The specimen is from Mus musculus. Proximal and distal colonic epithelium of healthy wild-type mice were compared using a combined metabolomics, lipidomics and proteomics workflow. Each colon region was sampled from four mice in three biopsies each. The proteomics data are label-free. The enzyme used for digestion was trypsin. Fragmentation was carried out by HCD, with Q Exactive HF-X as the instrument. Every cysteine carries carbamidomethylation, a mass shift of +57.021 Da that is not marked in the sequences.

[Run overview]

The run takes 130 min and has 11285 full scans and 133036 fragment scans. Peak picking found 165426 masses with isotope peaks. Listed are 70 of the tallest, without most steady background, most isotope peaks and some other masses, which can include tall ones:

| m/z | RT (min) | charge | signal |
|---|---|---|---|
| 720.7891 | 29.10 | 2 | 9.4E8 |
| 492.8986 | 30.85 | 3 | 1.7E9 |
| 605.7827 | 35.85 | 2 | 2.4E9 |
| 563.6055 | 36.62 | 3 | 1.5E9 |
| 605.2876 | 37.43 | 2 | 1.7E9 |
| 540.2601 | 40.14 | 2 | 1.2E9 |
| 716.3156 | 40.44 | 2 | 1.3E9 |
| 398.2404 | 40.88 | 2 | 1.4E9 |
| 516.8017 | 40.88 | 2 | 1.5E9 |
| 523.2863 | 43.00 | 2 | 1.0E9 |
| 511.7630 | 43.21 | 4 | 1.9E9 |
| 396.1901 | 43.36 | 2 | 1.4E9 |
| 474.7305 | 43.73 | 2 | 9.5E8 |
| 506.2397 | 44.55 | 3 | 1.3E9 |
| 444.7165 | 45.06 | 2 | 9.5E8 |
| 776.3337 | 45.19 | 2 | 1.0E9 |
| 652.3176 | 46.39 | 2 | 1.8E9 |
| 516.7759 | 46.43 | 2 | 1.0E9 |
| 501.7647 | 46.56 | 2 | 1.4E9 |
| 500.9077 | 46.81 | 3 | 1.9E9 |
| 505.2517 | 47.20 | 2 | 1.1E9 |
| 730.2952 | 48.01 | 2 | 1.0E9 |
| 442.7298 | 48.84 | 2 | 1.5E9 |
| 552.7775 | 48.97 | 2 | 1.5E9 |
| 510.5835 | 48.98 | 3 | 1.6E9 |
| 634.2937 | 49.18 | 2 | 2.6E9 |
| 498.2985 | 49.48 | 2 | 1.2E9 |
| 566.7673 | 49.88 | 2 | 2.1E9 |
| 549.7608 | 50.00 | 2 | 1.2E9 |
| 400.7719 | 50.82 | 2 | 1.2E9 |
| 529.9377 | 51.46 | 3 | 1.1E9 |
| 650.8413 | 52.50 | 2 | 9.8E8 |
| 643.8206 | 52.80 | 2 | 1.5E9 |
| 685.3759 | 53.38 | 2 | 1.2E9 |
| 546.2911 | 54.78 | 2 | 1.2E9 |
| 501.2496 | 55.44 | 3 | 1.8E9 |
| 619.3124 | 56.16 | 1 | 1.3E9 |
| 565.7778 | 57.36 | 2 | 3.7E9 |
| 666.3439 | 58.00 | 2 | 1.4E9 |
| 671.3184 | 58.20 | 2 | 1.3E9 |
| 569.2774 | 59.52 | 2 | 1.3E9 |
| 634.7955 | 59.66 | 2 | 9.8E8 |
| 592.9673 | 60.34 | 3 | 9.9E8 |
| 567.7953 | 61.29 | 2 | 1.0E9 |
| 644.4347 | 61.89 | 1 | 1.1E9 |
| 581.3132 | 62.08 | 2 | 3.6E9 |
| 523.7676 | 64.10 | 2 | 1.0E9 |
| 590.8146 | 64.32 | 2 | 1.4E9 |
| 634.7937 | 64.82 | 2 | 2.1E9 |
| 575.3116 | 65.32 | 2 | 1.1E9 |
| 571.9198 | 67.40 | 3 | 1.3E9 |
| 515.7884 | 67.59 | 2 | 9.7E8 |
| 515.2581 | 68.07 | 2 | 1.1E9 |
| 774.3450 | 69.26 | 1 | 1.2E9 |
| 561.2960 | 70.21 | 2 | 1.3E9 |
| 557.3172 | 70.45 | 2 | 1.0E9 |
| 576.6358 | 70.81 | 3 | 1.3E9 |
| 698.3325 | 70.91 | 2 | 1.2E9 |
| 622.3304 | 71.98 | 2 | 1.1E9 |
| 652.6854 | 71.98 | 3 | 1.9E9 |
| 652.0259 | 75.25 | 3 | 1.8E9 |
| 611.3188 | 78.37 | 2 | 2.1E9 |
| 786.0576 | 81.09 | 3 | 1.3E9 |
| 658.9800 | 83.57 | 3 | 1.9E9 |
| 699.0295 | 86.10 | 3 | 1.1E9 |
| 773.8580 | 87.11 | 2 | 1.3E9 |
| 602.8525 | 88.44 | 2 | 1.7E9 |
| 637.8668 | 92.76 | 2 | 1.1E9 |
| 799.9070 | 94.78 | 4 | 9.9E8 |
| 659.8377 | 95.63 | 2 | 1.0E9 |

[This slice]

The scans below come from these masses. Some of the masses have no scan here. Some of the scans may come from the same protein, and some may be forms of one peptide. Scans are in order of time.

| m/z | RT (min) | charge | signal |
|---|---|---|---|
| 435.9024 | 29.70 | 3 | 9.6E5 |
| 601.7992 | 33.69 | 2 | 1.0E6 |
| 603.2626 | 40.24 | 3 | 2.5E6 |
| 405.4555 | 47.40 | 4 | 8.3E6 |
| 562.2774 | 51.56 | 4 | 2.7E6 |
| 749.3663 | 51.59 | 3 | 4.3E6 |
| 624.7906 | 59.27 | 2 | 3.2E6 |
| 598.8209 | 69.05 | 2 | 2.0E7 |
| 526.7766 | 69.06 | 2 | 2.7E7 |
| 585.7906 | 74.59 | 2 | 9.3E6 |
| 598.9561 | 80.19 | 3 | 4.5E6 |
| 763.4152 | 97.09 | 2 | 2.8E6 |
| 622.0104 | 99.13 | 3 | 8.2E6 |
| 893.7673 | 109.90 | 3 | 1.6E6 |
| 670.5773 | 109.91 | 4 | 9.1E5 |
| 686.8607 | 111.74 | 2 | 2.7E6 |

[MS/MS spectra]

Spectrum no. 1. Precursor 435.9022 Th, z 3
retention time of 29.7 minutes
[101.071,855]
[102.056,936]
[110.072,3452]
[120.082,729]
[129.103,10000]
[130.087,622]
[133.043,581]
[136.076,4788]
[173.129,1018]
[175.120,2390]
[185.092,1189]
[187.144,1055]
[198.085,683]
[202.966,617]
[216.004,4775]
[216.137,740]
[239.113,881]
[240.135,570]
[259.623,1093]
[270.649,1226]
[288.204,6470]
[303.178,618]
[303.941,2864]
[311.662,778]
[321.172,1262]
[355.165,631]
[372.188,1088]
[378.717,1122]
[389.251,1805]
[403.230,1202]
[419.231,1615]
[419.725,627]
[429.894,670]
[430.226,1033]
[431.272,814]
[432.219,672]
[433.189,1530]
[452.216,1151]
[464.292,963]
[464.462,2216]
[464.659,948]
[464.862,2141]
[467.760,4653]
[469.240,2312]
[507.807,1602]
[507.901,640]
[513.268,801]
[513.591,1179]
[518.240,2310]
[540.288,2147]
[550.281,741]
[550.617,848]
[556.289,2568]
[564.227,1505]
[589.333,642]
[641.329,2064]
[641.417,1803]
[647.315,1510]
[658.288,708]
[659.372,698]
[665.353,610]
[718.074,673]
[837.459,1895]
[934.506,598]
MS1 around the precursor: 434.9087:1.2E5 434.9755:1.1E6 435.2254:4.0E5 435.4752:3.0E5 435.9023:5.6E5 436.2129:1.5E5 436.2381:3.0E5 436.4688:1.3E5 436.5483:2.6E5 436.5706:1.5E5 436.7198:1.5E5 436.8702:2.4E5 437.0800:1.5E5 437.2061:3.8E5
Suggested sequence: KQDPPVTHDLR, probability 0.99
Fragment annotation: y2 (288.20); y8 2+ (467.76); Imm-H (110.07); y1 (175.12); b4 (469.24); y4 (540.29); y5 (641.33); y7 (837.46); y7 2+ (419.23); internal PPVTHD (647.32); y5 2+ (321.17); y4 2+ (270.65); y3 (403.23); b4-NH3 (452.22); b3 (372.19); precursor-NH3 3+ (430.23); Imm-Q (101.07); precursor-H2O 3+ (429.89); b3-NH3 (355.17); b6 (665.35); y8 (934.51); b2-NH3 (240.14)

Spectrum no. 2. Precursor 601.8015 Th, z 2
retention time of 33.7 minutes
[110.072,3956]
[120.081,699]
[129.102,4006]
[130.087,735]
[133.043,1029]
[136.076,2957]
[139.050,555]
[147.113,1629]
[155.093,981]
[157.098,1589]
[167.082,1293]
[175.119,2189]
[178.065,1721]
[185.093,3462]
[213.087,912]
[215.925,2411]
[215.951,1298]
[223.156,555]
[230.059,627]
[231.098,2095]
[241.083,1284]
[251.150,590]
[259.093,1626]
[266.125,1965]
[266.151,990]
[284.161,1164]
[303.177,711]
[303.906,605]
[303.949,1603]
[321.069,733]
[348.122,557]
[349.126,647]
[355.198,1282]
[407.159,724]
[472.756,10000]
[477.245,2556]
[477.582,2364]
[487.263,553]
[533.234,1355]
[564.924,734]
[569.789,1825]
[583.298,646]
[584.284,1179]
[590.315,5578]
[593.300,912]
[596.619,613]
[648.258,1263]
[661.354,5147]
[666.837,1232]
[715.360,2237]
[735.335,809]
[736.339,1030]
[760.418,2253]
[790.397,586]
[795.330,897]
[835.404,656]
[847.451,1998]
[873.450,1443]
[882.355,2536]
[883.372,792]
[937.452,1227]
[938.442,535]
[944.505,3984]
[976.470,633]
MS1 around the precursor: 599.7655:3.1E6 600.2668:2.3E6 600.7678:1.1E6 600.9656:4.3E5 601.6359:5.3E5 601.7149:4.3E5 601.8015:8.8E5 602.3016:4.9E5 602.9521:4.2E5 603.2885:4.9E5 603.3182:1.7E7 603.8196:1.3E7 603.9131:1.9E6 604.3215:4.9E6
Suggested sequence: EEPSVAPTSTGK, probability 0.99
Fragment annotation: y10 2+ (472.76); y6 (590.32); y7 (661.35); y1-H2O (129.10); y10 (944.51); y8 (760.42); a2 (231.10); y9 (847.45); y1 (147.11); b2 (259.09); b2-H2O (241.08); internal PSVA (355.20); internal PSV (284.16); internal PSV-H2O (266.15); y1-NH3 (130.09)
Probable co-eluting peptide: CCSFDGDADR [z=2] - y1 (175.12); b2 (321.07); y5 (533.23); y6 (648.26); y7 (795.33); y8 (882.36)

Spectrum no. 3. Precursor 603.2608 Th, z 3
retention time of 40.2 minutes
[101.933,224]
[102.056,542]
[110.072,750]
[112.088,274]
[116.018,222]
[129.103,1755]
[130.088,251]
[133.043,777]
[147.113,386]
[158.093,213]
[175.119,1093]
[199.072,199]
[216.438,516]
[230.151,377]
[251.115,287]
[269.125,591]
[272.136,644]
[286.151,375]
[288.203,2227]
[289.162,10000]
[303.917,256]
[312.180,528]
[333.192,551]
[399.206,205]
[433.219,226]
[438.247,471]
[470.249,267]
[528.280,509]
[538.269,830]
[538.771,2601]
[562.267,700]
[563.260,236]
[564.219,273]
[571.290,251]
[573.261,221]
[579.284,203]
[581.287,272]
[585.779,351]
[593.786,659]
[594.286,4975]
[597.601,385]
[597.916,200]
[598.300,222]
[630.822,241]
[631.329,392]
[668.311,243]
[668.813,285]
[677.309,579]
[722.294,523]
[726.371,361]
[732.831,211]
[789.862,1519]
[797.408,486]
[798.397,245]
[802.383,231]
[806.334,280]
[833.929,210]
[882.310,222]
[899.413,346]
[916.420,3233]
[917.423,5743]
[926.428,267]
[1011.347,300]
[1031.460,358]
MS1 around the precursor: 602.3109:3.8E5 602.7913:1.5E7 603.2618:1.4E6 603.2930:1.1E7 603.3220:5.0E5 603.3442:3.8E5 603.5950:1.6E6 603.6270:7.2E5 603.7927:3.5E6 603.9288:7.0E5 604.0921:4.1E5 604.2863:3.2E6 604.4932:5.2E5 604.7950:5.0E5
Suggested sequence: RFEECCEAQQHWK, probability 0.90
Fragment annotation: y1-H2O (129.10); Imm-C(cam) (133.04); Imm-H (110.07); b4 (562.27); y2 (333.19); Imm-E (102.06); b5 (722.29); y6 (797.41); y1 (147.11); y5 (726.37); b7 (1011.35); Imm-R-NH3 (112.09); y4-NH3 (581.29); y3 (470.25); y1-NH3 (130.09); b3 (433.22); y4 (598.30); b6 (882.31); y6 2+ (399.21)
Probable co-eluting peptide: ERLELCDNR [z=2] - y1 (175.12); b2 (286.15); y2 (289.16); b4 (528.28); y4 (564.22); y5 (677.31); b7 (916.42)

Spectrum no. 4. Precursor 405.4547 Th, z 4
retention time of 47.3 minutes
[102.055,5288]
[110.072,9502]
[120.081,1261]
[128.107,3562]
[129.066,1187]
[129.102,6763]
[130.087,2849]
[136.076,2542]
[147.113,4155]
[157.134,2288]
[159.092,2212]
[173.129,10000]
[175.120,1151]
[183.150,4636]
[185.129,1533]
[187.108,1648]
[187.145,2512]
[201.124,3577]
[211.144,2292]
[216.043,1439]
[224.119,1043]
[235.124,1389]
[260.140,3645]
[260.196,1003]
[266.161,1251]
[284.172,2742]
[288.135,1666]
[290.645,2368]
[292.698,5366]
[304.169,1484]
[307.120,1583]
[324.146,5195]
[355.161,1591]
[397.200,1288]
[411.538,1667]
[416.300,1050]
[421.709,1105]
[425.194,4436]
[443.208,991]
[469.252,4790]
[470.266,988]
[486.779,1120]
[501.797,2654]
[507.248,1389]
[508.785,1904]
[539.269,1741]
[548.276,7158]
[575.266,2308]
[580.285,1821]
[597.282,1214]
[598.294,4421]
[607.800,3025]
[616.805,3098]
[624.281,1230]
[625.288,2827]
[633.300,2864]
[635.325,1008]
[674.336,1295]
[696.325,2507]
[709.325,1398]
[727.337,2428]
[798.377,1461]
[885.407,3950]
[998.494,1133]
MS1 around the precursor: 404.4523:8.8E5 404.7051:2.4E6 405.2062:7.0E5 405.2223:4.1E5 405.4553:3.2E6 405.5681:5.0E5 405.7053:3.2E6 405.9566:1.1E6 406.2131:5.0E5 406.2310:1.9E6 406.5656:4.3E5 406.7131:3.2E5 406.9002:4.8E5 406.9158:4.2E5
Suggested sequence: VTWHPLSAEEGQHK, probability 0.99
Fragment annotation: a2 (173.13); Imm-H (110.07); y10 2+ (548.28); y1-H2O (129.10); Imm-E (102.06); internal WH (324.15); y4 (469.25); internal PL-CO (183.15); internal TWH (425.19); y5 (598.29); y1 (147.11); y8 (885.41); internal TW-CO (260.14); b2 (201.12); y11 2+ (616.81); y11-H2O 2+ (607.80); y1-NH3 (130.09); y2 (284.17); y6 (727.34); y5-H2O 2+ (290.65); internal PL (211.14); Imm-W (159.09); y5-H2O (580.29); y10-H2O 2+ (539.27); y11 3+ (411.54); internal TW (288.14); y7 (798.38); y6-H2O (709.33); y13 3+ (507.25); y2-H2O (266.16); y9 (998.49); y8 2+ (443.21)

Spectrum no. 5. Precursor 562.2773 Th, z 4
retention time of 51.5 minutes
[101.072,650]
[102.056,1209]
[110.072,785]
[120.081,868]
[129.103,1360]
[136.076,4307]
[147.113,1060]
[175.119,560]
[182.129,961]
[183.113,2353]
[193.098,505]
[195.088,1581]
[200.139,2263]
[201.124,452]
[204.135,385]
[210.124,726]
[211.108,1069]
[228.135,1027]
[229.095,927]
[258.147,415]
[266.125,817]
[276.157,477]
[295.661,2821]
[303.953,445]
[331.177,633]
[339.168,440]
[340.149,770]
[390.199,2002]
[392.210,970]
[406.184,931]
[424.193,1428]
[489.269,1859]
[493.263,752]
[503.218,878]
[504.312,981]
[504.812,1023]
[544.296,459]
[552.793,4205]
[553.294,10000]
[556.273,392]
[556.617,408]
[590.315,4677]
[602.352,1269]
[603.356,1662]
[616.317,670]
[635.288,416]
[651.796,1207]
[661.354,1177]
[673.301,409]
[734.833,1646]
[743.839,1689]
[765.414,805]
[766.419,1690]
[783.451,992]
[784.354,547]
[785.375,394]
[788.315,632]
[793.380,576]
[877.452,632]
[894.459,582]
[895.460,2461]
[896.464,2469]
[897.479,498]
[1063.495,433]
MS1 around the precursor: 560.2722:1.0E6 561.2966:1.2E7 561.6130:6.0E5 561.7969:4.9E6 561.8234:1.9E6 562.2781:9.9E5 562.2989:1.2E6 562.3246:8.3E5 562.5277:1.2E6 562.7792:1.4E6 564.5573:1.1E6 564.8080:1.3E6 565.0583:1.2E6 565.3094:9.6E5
Relative to scan 2, the neutral mass is about 1043.49 Da heavier. Shared peaks include that scan's y1, y6 and y7.
Suggested sequence: GHASAPYFGREEPSVAPTSTGK, probability 0.99
Fragment annotation: y6 (590.32); Imm-Y (136.08); y6 2+ (295.66); b14 2+ (743.84); b14-H2O 2+ (734.83); b2 (195.09); b5 (424.19); y1-H2O (129.10); Imm-E (102.06); b12 2+ (651.80); y7 (661.35); y1 (147.11); y4 (392.21); b5-H2O (406.18); Imm-F (120.08); b3 (266.13); Imm-H (110.07); y5 (493.26); y7 2+ (331.18); b15 2+ (793.38); internal SVA (258.15); y2 (204.14)
Probable co-eluting peptide: QVEYLVNEK [z=2] - b2 (228.14); y2 (276.16); y3 (390.20); y4 (489.27); y5 (602.35); y6 (765.41); y7 (894.46)

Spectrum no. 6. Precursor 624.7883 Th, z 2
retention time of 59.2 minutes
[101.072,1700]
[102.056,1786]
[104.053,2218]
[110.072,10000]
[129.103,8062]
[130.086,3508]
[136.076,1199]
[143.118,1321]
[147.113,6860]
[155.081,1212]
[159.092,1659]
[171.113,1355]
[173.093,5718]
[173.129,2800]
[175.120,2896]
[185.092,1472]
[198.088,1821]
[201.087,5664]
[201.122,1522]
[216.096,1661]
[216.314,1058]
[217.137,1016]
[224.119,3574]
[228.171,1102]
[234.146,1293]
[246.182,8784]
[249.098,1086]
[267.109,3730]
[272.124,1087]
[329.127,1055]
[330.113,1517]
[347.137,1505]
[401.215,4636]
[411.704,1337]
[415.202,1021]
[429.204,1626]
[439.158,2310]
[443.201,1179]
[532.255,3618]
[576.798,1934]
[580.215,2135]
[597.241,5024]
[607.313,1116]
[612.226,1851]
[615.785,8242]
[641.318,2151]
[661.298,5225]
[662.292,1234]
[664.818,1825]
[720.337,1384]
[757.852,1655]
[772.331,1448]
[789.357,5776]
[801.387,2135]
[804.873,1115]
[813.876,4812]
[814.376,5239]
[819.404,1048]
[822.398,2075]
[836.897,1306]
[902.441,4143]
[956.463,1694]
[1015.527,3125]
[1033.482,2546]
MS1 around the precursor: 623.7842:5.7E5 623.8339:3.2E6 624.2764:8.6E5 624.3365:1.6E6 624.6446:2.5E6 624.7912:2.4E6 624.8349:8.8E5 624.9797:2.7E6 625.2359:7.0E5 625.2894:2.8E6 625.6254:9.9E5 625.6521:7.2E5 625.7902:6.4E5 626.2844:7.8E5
Suggested sequence: QSMLQEMPER, probability 0.99
Fragment annotation: precursor-H2O 2+ (615.79); y6 (789.36); y5 (661.30); y3 (401.22); y7 (902.44); y4 (532.26); y1 (175.12); y8 (1033.48); Imm-M (104.05); b2-H2O (198.09); Imm-E (102.06); a1 (101.07); b2 (216.10); b3-NH3 (330.11); b3 (347.14); y6-NH3 (772.33); b4-NH3 (443.20); b3-H2O (329.13)

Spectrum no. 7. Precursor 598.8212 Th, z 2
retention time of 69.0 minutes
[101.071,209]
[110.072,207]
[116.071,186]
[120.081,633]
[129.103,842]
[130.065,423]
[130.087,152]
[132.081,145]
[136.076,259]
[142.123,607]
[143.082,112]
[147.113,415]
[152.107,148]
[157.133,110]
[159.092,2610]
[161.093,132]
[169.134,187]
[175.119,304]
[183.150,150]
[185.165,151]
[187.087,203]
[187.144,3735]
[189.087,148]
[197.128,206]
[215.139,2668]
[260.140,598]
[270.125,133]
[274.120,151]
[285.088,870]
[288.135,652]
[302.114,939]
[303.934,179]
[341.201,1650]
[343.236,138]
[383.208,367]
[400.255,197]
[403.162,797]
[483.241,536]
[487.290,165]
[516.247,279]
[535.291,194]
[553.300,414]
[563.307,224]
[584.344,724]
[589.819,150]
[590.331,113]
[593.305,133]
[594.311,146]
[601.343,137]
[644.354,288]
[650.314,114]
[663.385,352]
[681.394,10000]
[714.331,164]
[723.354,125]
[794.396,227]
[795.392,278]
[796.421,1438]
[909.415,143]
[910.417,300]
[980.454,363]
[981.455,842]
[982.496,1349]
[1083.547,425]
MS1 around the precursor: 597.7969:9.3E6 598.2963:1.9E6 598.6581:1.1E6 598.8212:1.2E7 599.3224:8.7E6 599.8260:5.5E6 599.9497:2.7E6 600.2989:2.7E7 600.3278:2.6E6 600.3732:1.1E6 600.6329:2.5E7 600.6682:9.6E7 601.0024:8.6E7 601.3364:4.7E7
Suggested sequence: ITWDPPSGPVK, probability 0.99
Fragment annotation: y7 (681.39); a2 (187.14); b2 (215.14); Imm-W (159.09); y7 2+ (341.20); y8 (796.42); y9 (982.50); internal WD (302.11); y1-H2O (129.10); internal TWD (403.16); y6 (584.34); internal TW (288.14); internal TW-CO (260.14); y9-NH3 2+ (483.24); y10 (1083.55); y1 (147.11); b3-H2O (383.21); y7-H2O (663.39); b4 (516.25); b2-H2O (197.13); y4 (400.26); internal PPSGPV (535.29); y5 (487.29); y1-NH3 (130.09); internal WD-CO (274.12); precursor-H2O 2+ (589.82); y3 (343.24); internal TW-H2O (270.13)

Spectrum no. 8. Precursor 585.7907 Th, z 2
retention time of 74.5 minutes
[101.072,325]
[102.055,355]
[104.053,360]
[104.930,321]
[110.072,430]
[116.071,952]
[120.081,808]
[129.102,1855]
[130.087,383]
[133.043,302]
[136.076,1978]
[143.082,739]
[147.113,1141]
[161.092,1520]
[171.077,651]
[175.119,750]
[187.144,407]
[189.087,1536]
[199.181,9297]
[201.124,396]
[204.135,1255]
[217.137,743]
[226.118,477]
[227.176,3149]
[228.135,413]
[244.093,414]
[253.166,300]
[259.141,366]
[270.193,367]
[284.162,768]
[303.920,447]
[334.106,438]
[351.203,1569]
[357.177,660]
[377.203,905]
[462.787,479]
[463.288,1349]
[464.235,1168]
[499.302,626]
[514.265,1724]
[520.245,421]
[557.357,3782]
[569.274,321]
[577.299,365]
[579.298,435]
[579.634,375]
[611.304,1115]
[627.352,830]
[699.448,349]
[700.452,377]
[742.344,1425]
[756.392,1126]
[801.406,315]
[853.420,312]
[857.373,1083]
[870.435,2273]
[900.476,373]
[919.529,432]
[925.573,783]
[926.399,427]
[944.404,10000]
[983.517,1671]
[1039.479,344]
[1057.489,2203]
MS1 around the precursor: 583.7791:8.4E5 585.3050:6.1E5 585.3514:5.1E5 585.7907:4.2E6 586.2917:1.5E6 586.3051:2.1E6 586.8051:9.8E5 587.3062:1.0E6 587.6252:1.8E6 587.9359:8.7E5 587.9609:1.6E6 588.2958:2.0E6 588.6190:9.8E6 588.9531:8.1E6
Suggested sequence: ILSDMFSTEK, probability 0.99
Fragment annotation: y8 (944.40); a2 (199.18); b2 (227.18); y9 (1057.49); y1-H2O (129.10); internal ST (189.09); internal ST-CO (161.09); y6 (742.34); y4 (464.24); y1 (147.11); y5 (611.30); y7 (857.37); y3 (377.20); Imm-F (120.08); internal ST-H2O (171.08); internal SDM (334.11); y8-H2O (926.40); y9-H2O 2+ (520.25); internal LS (201.12); y1-NH3 (130.09); Imm-M (104.05); Imm-E (102.06); y9-H2O (1039.48)

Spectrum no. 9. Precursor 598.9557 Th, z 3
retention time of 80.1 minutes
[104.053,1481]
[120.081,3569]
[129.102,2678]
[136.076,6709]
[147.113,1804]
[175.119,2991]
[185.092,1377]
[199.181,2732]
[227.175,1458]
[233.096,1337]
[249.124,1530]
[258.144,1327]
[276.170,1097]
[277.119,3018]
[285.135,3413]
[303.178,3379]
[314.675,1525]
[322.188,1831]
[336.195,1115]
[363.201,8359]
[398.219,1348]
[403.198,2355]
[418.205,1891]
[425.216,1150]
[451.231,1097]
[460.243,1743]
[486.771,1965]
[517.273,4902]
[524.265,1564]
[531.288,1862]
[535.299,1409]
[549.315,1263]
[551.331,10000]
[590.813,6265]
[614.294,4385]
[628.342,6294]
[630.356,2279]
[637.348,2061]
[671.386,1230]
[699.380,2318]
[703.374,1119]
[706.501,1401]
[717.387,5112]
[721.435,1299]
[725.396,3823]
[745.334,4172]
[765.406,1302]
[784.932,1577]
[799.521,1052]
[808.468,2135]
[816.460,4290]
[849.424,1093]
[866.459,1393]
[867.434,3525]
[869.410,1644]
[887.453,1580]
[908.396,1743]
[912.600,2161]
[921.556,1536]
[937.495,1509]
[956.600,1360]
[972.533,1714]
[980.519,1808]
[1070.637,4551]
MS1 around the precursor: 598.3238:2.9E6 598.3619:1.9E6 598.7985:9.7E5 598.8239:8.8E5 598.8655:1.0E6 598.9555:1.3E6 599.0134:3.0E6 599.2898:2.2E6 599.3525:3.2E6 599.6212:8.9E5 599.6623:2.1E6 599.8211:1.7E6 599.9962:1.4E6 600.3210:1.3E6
Suggested sequence: SLRDAGVSTYMYEFR, probability 0.99
Fragment annotation: Imm-Y (136.08); y4 (614.29); y5 (745.33); Imm-F (120.08); y1 (175.12); b7 (699.38); y2 (322.19); y6 (908.40); b9 (887.45); Imm-M (104.05); a7 (671.39); y3 (451.23)

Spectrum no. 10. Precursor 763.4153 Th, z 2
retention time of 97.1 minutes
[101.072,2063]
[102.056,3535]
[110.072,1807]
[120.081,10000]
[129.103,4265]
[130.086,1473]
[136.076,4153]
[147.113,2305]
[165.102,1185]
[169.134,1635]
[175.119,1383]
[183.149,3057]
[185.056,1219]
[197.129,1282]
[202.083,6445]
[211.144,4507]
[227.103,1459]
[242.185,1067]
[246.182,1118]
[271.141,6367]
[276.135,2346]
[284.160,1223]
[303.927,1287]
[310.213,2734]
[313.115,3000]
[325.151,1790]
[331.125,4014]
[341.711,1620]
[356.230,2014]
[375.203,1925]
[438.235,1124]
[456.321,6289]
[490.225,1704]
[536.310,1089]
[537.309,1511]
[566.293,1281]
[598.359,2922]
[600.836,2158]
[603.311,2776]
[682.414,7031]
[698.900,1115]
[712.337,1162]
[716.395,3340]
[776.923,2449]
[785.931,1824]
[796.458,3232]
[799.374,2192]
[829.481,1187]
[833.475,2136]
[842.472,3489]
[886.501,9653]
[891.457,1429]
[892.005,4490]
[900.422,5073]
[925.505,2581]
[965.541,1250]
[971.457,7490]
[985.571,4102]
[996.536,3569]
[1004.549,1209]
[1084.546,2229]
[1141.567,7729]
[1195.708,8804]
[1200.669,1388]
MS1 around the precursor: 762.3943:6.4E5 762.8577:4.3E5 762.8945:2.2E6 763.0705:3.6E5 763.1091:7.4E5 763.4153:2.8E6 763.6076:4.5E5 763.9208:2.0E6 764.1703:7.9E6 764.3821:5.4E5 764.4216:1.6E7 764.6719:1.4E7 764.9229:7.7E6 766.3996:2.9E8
Suggested sequence: NSEPLVGIILDNGGK, probability 0.99
Fragment annotation: y9 (886.50); y12 (1195.71); b2 (202.08); y1-H2O (129.10); y10 (985.57); b3 (331.13); Imm-E (102.06); y7 (716.40); b3-H2O (313.12); y12 2+ (598.36); y6 (603.31); internal PLV (310.21); y1 (147.11); y4 (375.20); y5 (490.23); y1-NH3 (130.09); b2-NH3 (185.06); y8 (829.48)
Probable co-eluting peptide: VGNLGLATSFFNER [z=2] - y1 (175.12); b3 (271.14); y6 (799.37); y7 (900.42); y8 (971.46); y9 (1084.55); y10 (1141.57)

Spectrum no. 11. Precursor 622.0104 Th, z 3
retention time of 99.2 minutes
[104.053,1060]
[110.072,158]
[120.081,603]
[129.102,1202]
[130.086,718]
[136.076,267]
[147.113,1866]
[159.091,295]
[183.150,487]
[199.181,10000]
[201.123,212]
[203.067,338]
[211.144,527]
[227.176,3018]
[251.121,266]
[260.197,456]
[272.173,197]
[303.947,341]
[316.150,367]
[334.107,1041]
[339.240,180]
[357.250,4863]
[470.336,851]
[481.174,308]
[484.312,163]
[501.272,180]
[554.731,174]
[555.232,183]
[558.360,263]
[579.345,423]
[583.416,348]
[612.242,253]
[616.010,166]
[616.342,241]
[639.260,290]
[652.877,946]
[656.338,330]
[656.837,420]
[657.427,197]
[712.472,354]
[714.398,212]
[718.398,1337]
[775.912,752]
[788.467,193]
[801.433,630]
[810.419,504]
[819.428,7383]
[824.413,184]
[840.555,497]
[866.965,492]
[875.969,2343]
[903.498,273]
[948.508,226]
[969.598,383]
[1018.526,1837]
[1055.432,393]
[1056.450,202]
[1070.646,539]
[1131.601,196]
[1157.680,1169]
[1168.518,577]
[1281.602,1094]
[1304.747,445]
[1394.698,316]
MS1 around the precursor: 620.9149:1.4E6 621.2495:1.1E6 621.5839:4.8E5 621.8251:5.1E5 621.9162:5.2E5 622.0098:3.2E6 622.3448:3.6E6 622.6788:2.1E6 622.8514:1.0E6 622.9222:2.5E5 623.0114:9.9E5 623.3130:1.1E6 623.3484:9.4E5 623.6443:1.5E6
Against scan 8, this peptide measures about 693.44 Da heavier. The peaks in common include that scan's b2 and y1. Moved by the same mass: scan 8's y3 to 1070.65 (y9 here), y4 to 1157.68 (y10 here), y5 to 1304.75 (y11 here).
Suggested sequence: ILSDMFSTEKEILPLK, probability 0.99
Fragment annotation: a2 (199.18); y14 2+ (819.43); y3 (357.25); b2 (227.18); y15 2+ (875.97); y1 (147.11); y12 2+ (718.40); y1-H2O (129.10); y10 (1157.68); b11 (1281.60); Imm-M (104.05); internal SDM (334.11); y11 2+ (652.88); y4 (470.34); y13 2+ (775.91); y1-NH3 (130.09); Imm-F (120.08); y9 (1070.65); internal LP (211.14); y14-H2O 2+ (810.42); y7 (840.56); y15-H2O 2+ (866.97); internal LP-CO (183.15); y2 (260.20); y11 (1304.75); y10 2+ (579.35); y8 (969.60); internal LSD (316.15); y5 (583.42); internal SD (203.07); b12 (1394.70); internal SDMF (481.17); precursor-H2O 3+ isotope (616.34); internal LS (201.12); y3-H2O (339.24); precursor-H2O 3+ (616.01); internal KEIL (484.31)
Probable co-eluting peptide: LIDDMVAQVLK [z=2] - y5 (558.36); y6 (657.43); y7 (788.47); y8 (903.50); y9 (1018.53)

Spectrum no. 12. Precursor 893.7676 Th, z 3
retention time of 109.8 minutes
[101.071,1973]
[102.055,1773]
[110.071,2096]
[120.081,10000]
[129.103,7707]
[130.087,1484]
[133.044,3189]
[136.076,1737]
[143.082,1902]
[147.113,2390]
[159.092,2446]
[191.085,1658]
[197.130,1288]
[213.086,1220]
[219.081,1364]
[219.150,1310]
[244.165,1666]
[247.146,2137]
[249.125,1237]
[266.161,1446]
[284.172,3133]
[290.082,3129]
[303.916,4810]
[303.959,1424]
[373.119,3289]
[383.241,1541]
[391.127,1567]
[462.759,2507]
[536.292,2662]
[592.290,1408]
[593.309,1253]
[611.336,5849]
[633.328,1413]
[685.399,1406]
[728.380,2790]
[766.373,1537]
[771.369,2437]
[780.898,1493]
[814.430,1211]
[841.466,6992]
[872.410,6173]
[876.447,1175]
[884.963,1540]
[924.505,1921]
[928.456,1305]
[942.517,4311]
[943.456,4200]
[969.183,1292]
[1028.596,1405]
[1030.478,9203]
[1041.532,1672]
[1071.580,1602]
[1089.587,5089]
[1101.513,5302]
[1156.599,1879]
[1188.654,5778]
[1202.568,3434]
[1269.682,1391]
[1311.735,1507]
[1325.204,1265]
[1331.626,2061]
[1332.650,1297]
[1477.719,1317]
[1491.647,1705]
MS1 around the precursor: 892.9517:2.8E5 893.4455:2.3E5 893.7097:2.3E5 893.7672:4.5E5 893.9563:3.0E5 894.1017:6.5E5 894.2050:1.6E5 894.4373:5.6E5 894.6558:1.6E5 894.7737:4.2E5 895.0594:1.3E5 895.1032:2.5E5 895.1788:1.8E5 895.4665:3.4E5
Suggested sequence: KIEDELITFVCETASATCPMVHK, probability 0.99
Fragment annotation: Imm-F (120.08); y9 (1030.48); y1-H2O (129.10); b7 (841.47); y7 (872.41); y5 (611.34); b10 (1188.65); y10 (1101.51); b9 (1089.59); b8 (942.52); y8 (943.46); y11 (1202.57); internal CET-H2O (373.12); Imm-C(cam) (133.04); y2 (284.17); internal CE (290.08); b6 (728.38); b9-H2O 2+ (536.29); b8-H2O 2+ (462.76); y6 (771.37); y1 (147.11); internal FV (247.15); Imm-H (110.07); y12 (1331.63); b8-H2O (924.51); Imm-E (102.06); y13 (1491.65); b9-H2O (1071.58); internal CET (391.13); y3 (383.24); b13-H2O 2+ (780.90); y1-NH3 (130.09); y2-H2O (266.16); b12 (1477.72); internal FV-CO (219.15); internal TF (249.13)

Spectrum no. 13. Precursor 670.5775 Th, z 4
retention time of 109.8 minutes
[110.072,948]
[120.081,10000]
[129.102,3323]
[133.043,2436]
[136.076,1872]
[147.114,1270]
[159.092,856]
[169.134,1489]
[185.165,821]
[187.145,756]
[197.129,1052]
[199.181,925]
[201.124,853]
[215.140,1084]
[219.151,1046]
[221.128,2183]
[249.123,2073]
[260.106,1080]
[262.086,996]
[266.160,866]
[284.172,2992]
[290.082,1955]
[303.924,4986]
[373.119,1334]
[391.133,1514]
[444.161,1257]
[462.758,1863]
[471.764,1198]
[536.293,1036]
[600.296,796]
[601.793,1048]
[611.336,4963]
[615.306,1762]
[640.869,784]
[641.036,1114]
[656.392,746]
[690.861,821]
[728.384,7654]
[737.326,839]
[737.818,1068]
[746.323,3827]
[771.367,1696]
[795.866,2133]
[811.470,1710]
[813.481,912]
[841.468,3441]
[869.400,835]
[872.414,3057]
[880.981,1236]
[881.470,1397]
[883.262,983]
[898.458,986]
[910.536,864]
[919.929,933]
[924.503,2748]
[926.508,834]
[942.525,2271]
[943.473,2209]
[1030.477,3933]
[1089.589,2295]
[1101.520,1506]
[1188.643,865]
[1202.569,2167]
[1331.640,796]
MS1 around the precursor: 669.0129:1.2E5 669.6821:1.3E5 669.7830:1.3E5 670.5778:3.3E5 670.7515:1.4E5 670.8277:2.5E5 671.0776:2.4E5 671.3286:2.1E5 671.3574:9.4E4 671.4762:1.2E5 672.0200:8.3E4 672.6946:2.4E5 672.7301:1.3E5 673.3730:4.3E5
Same neutral mass as scan 12, at another charge and at about the same time. Shared peaks include that scan's y1, y2, y5, y6, y7, y9, y10 and y11.
Suggested sequence: KIEDELITFVCETASATCPMVHK, probability 0.99
Fragment annotation: Imm-F (120.08); b6 (728.38); y5 (611.34); y9 (1030.48); y13 2+ (746.32); b7 (841.47); y1-H2O (129.10); y7 (872.41); y2 (284.17); b8-H2O (924.50); Imm-C(cam) (133.04); b9 (1089.59); b8 (942.53); internal TF-CO (221.13); y11 (1202.57); y14 2+ (795.87); internal TF (249.12); internal CE (290.08); b8-H2O 2+ (462.76); b5 (615.31); y6 (771.37); internal CET (391.13); y10 (1101.52); internal CET-H2O (373.12); y1 (147.11); b8 2+ (471.76); internal IT (215.14); internal VC (260.11); y13-NH3 2+ (737.82); internal IT-H2O (197.13); y11 2+ (601.79); b9-H2O 2+ (536.29); internal TC (262.09); Imm-H (110.07); y16 2+ (919.93); y2-H2O (266.16); b10 (1188.64); y13-H2O 2+ (737.33); y15 2+ (869.40); b11-NH3 (1331.64); internal IT-CO (187.15)

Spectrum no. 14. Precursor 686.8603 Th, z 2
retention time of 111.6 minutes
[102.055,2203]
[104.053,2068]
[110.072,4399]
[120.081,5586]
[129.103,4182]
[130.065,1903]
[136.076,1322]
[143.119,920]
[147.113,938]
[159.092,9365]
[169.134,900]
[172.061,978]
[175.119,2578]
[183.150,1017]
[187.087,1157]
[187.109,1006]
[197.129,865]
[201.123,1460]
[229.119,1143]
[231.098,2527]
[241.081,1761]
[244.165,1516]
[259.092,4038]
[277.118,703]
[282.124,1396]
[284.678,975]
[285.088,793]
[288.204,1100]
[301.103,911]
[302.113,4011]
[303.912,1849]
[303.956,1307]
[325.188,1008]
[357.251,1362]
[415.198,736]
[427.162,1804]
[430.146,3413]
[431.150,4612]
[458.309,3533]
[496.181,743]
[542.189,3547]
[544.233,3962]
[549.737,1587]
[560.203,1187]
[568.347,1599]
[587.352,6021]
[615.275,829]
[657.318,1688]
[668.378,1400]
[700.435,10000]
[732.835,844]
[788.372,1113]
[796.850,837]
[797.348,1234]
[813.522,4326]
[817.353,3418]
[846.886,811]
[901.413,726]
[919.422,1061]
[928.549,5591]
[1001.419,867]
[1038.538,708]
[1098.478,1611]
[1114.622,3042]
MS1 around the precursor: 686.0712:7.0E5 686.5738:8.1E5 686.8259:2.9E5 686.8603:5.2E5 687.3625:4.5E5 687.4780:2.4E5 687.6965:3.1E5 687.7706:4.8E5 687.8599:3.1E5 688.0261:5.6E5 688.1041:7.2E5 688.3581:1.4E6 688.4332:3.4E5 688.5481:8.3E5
Suggested sequence: EEWDIIEGLIR, probability 0.99
Fragment annotation: y6 (700.44); Imm-W (159.09); y5 (587.35); y8 (928.55); y7 (813.52); b2 (259.09); internal WD (302.11); b4-H2O (542.19); y4 (458.31); y9 (1114.62); y1 (175.12); a2 (231.10); a1 (102.06); b3-H2O (427.16); b2-H2O (241.08); internal DI-CO (201.12); b4 (560.20); internal DI (229.12); y2 (288.20); internal WDI (415.20)

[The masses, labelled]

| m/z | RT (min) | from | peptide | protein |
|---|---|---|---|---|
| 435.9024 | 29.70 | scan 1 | KQDPPVTHDLR | Dnajb1 |
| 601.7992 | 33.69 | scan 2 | EEPSVAPTSTGK | Ndufaf2 |
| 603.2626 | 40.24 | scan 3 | RFEECCEAQQHWK | Ttc39a |
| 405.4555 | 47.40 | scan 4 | VTWHPLSAEEGQHK | Col14a1 |
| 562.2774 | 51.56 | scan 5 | GHASAPYFGREEPSVAPTSTGK | Ndufaf2 |
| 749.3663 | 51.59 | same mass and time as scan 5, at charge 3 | GHASAPYFGREEPSVAPTSTGK | Ndufaf2 |
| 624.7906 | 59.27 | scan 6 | QSMLQEMPER | Uqcc3 |
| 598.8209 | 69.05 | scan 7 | ITWDPPSGPVK | Col14a1 |
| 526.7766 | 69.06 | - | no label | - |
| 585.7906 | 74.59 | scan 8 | ILSDMFSTEK | Ces1c |
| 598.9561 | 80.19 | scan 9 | SLRDAGVSTYMYEFR | Ces1c |
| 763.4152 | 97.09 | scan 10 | NSEPLVGIILDNGGK | Col14a1 |
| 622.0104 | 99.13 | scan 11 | ILSDMFSTEKEILPLK | Ces1c |
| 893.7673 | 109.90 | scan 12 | KIEDELITFVCETASATCPMVHK | Col14a1 |
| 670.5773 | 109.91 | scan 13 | KIEDELITFVCETASATCPMVHK | Col14a1 |
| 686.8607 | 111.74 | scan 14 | EEWDIIEGLIR | Decr1 |

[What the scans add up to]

- Scans 2 and 5: 2 peptides of NADH dehydrogenase [ubiquinone] 1 alpha subcomplex assembly factor 2 (Ndufaf2, Q59J78). These scans cover residues 130-151 of its 168 residues.
- Scans 4, 7, 10, 12 and 13: 4 peptides of Collagen alpha-1(XIV) chain (Col14a1, Q80X19). These scans cover residues 643-656, 848-858, 1201-1223 and 1313-1327 of its 1797 residues.
- Scans 8, 9 and 11: 3 peptides of Carboxylesterase 1C (Ces1c, P23953). These scans cover residues 96-111 and 423-437 of its 554 residues.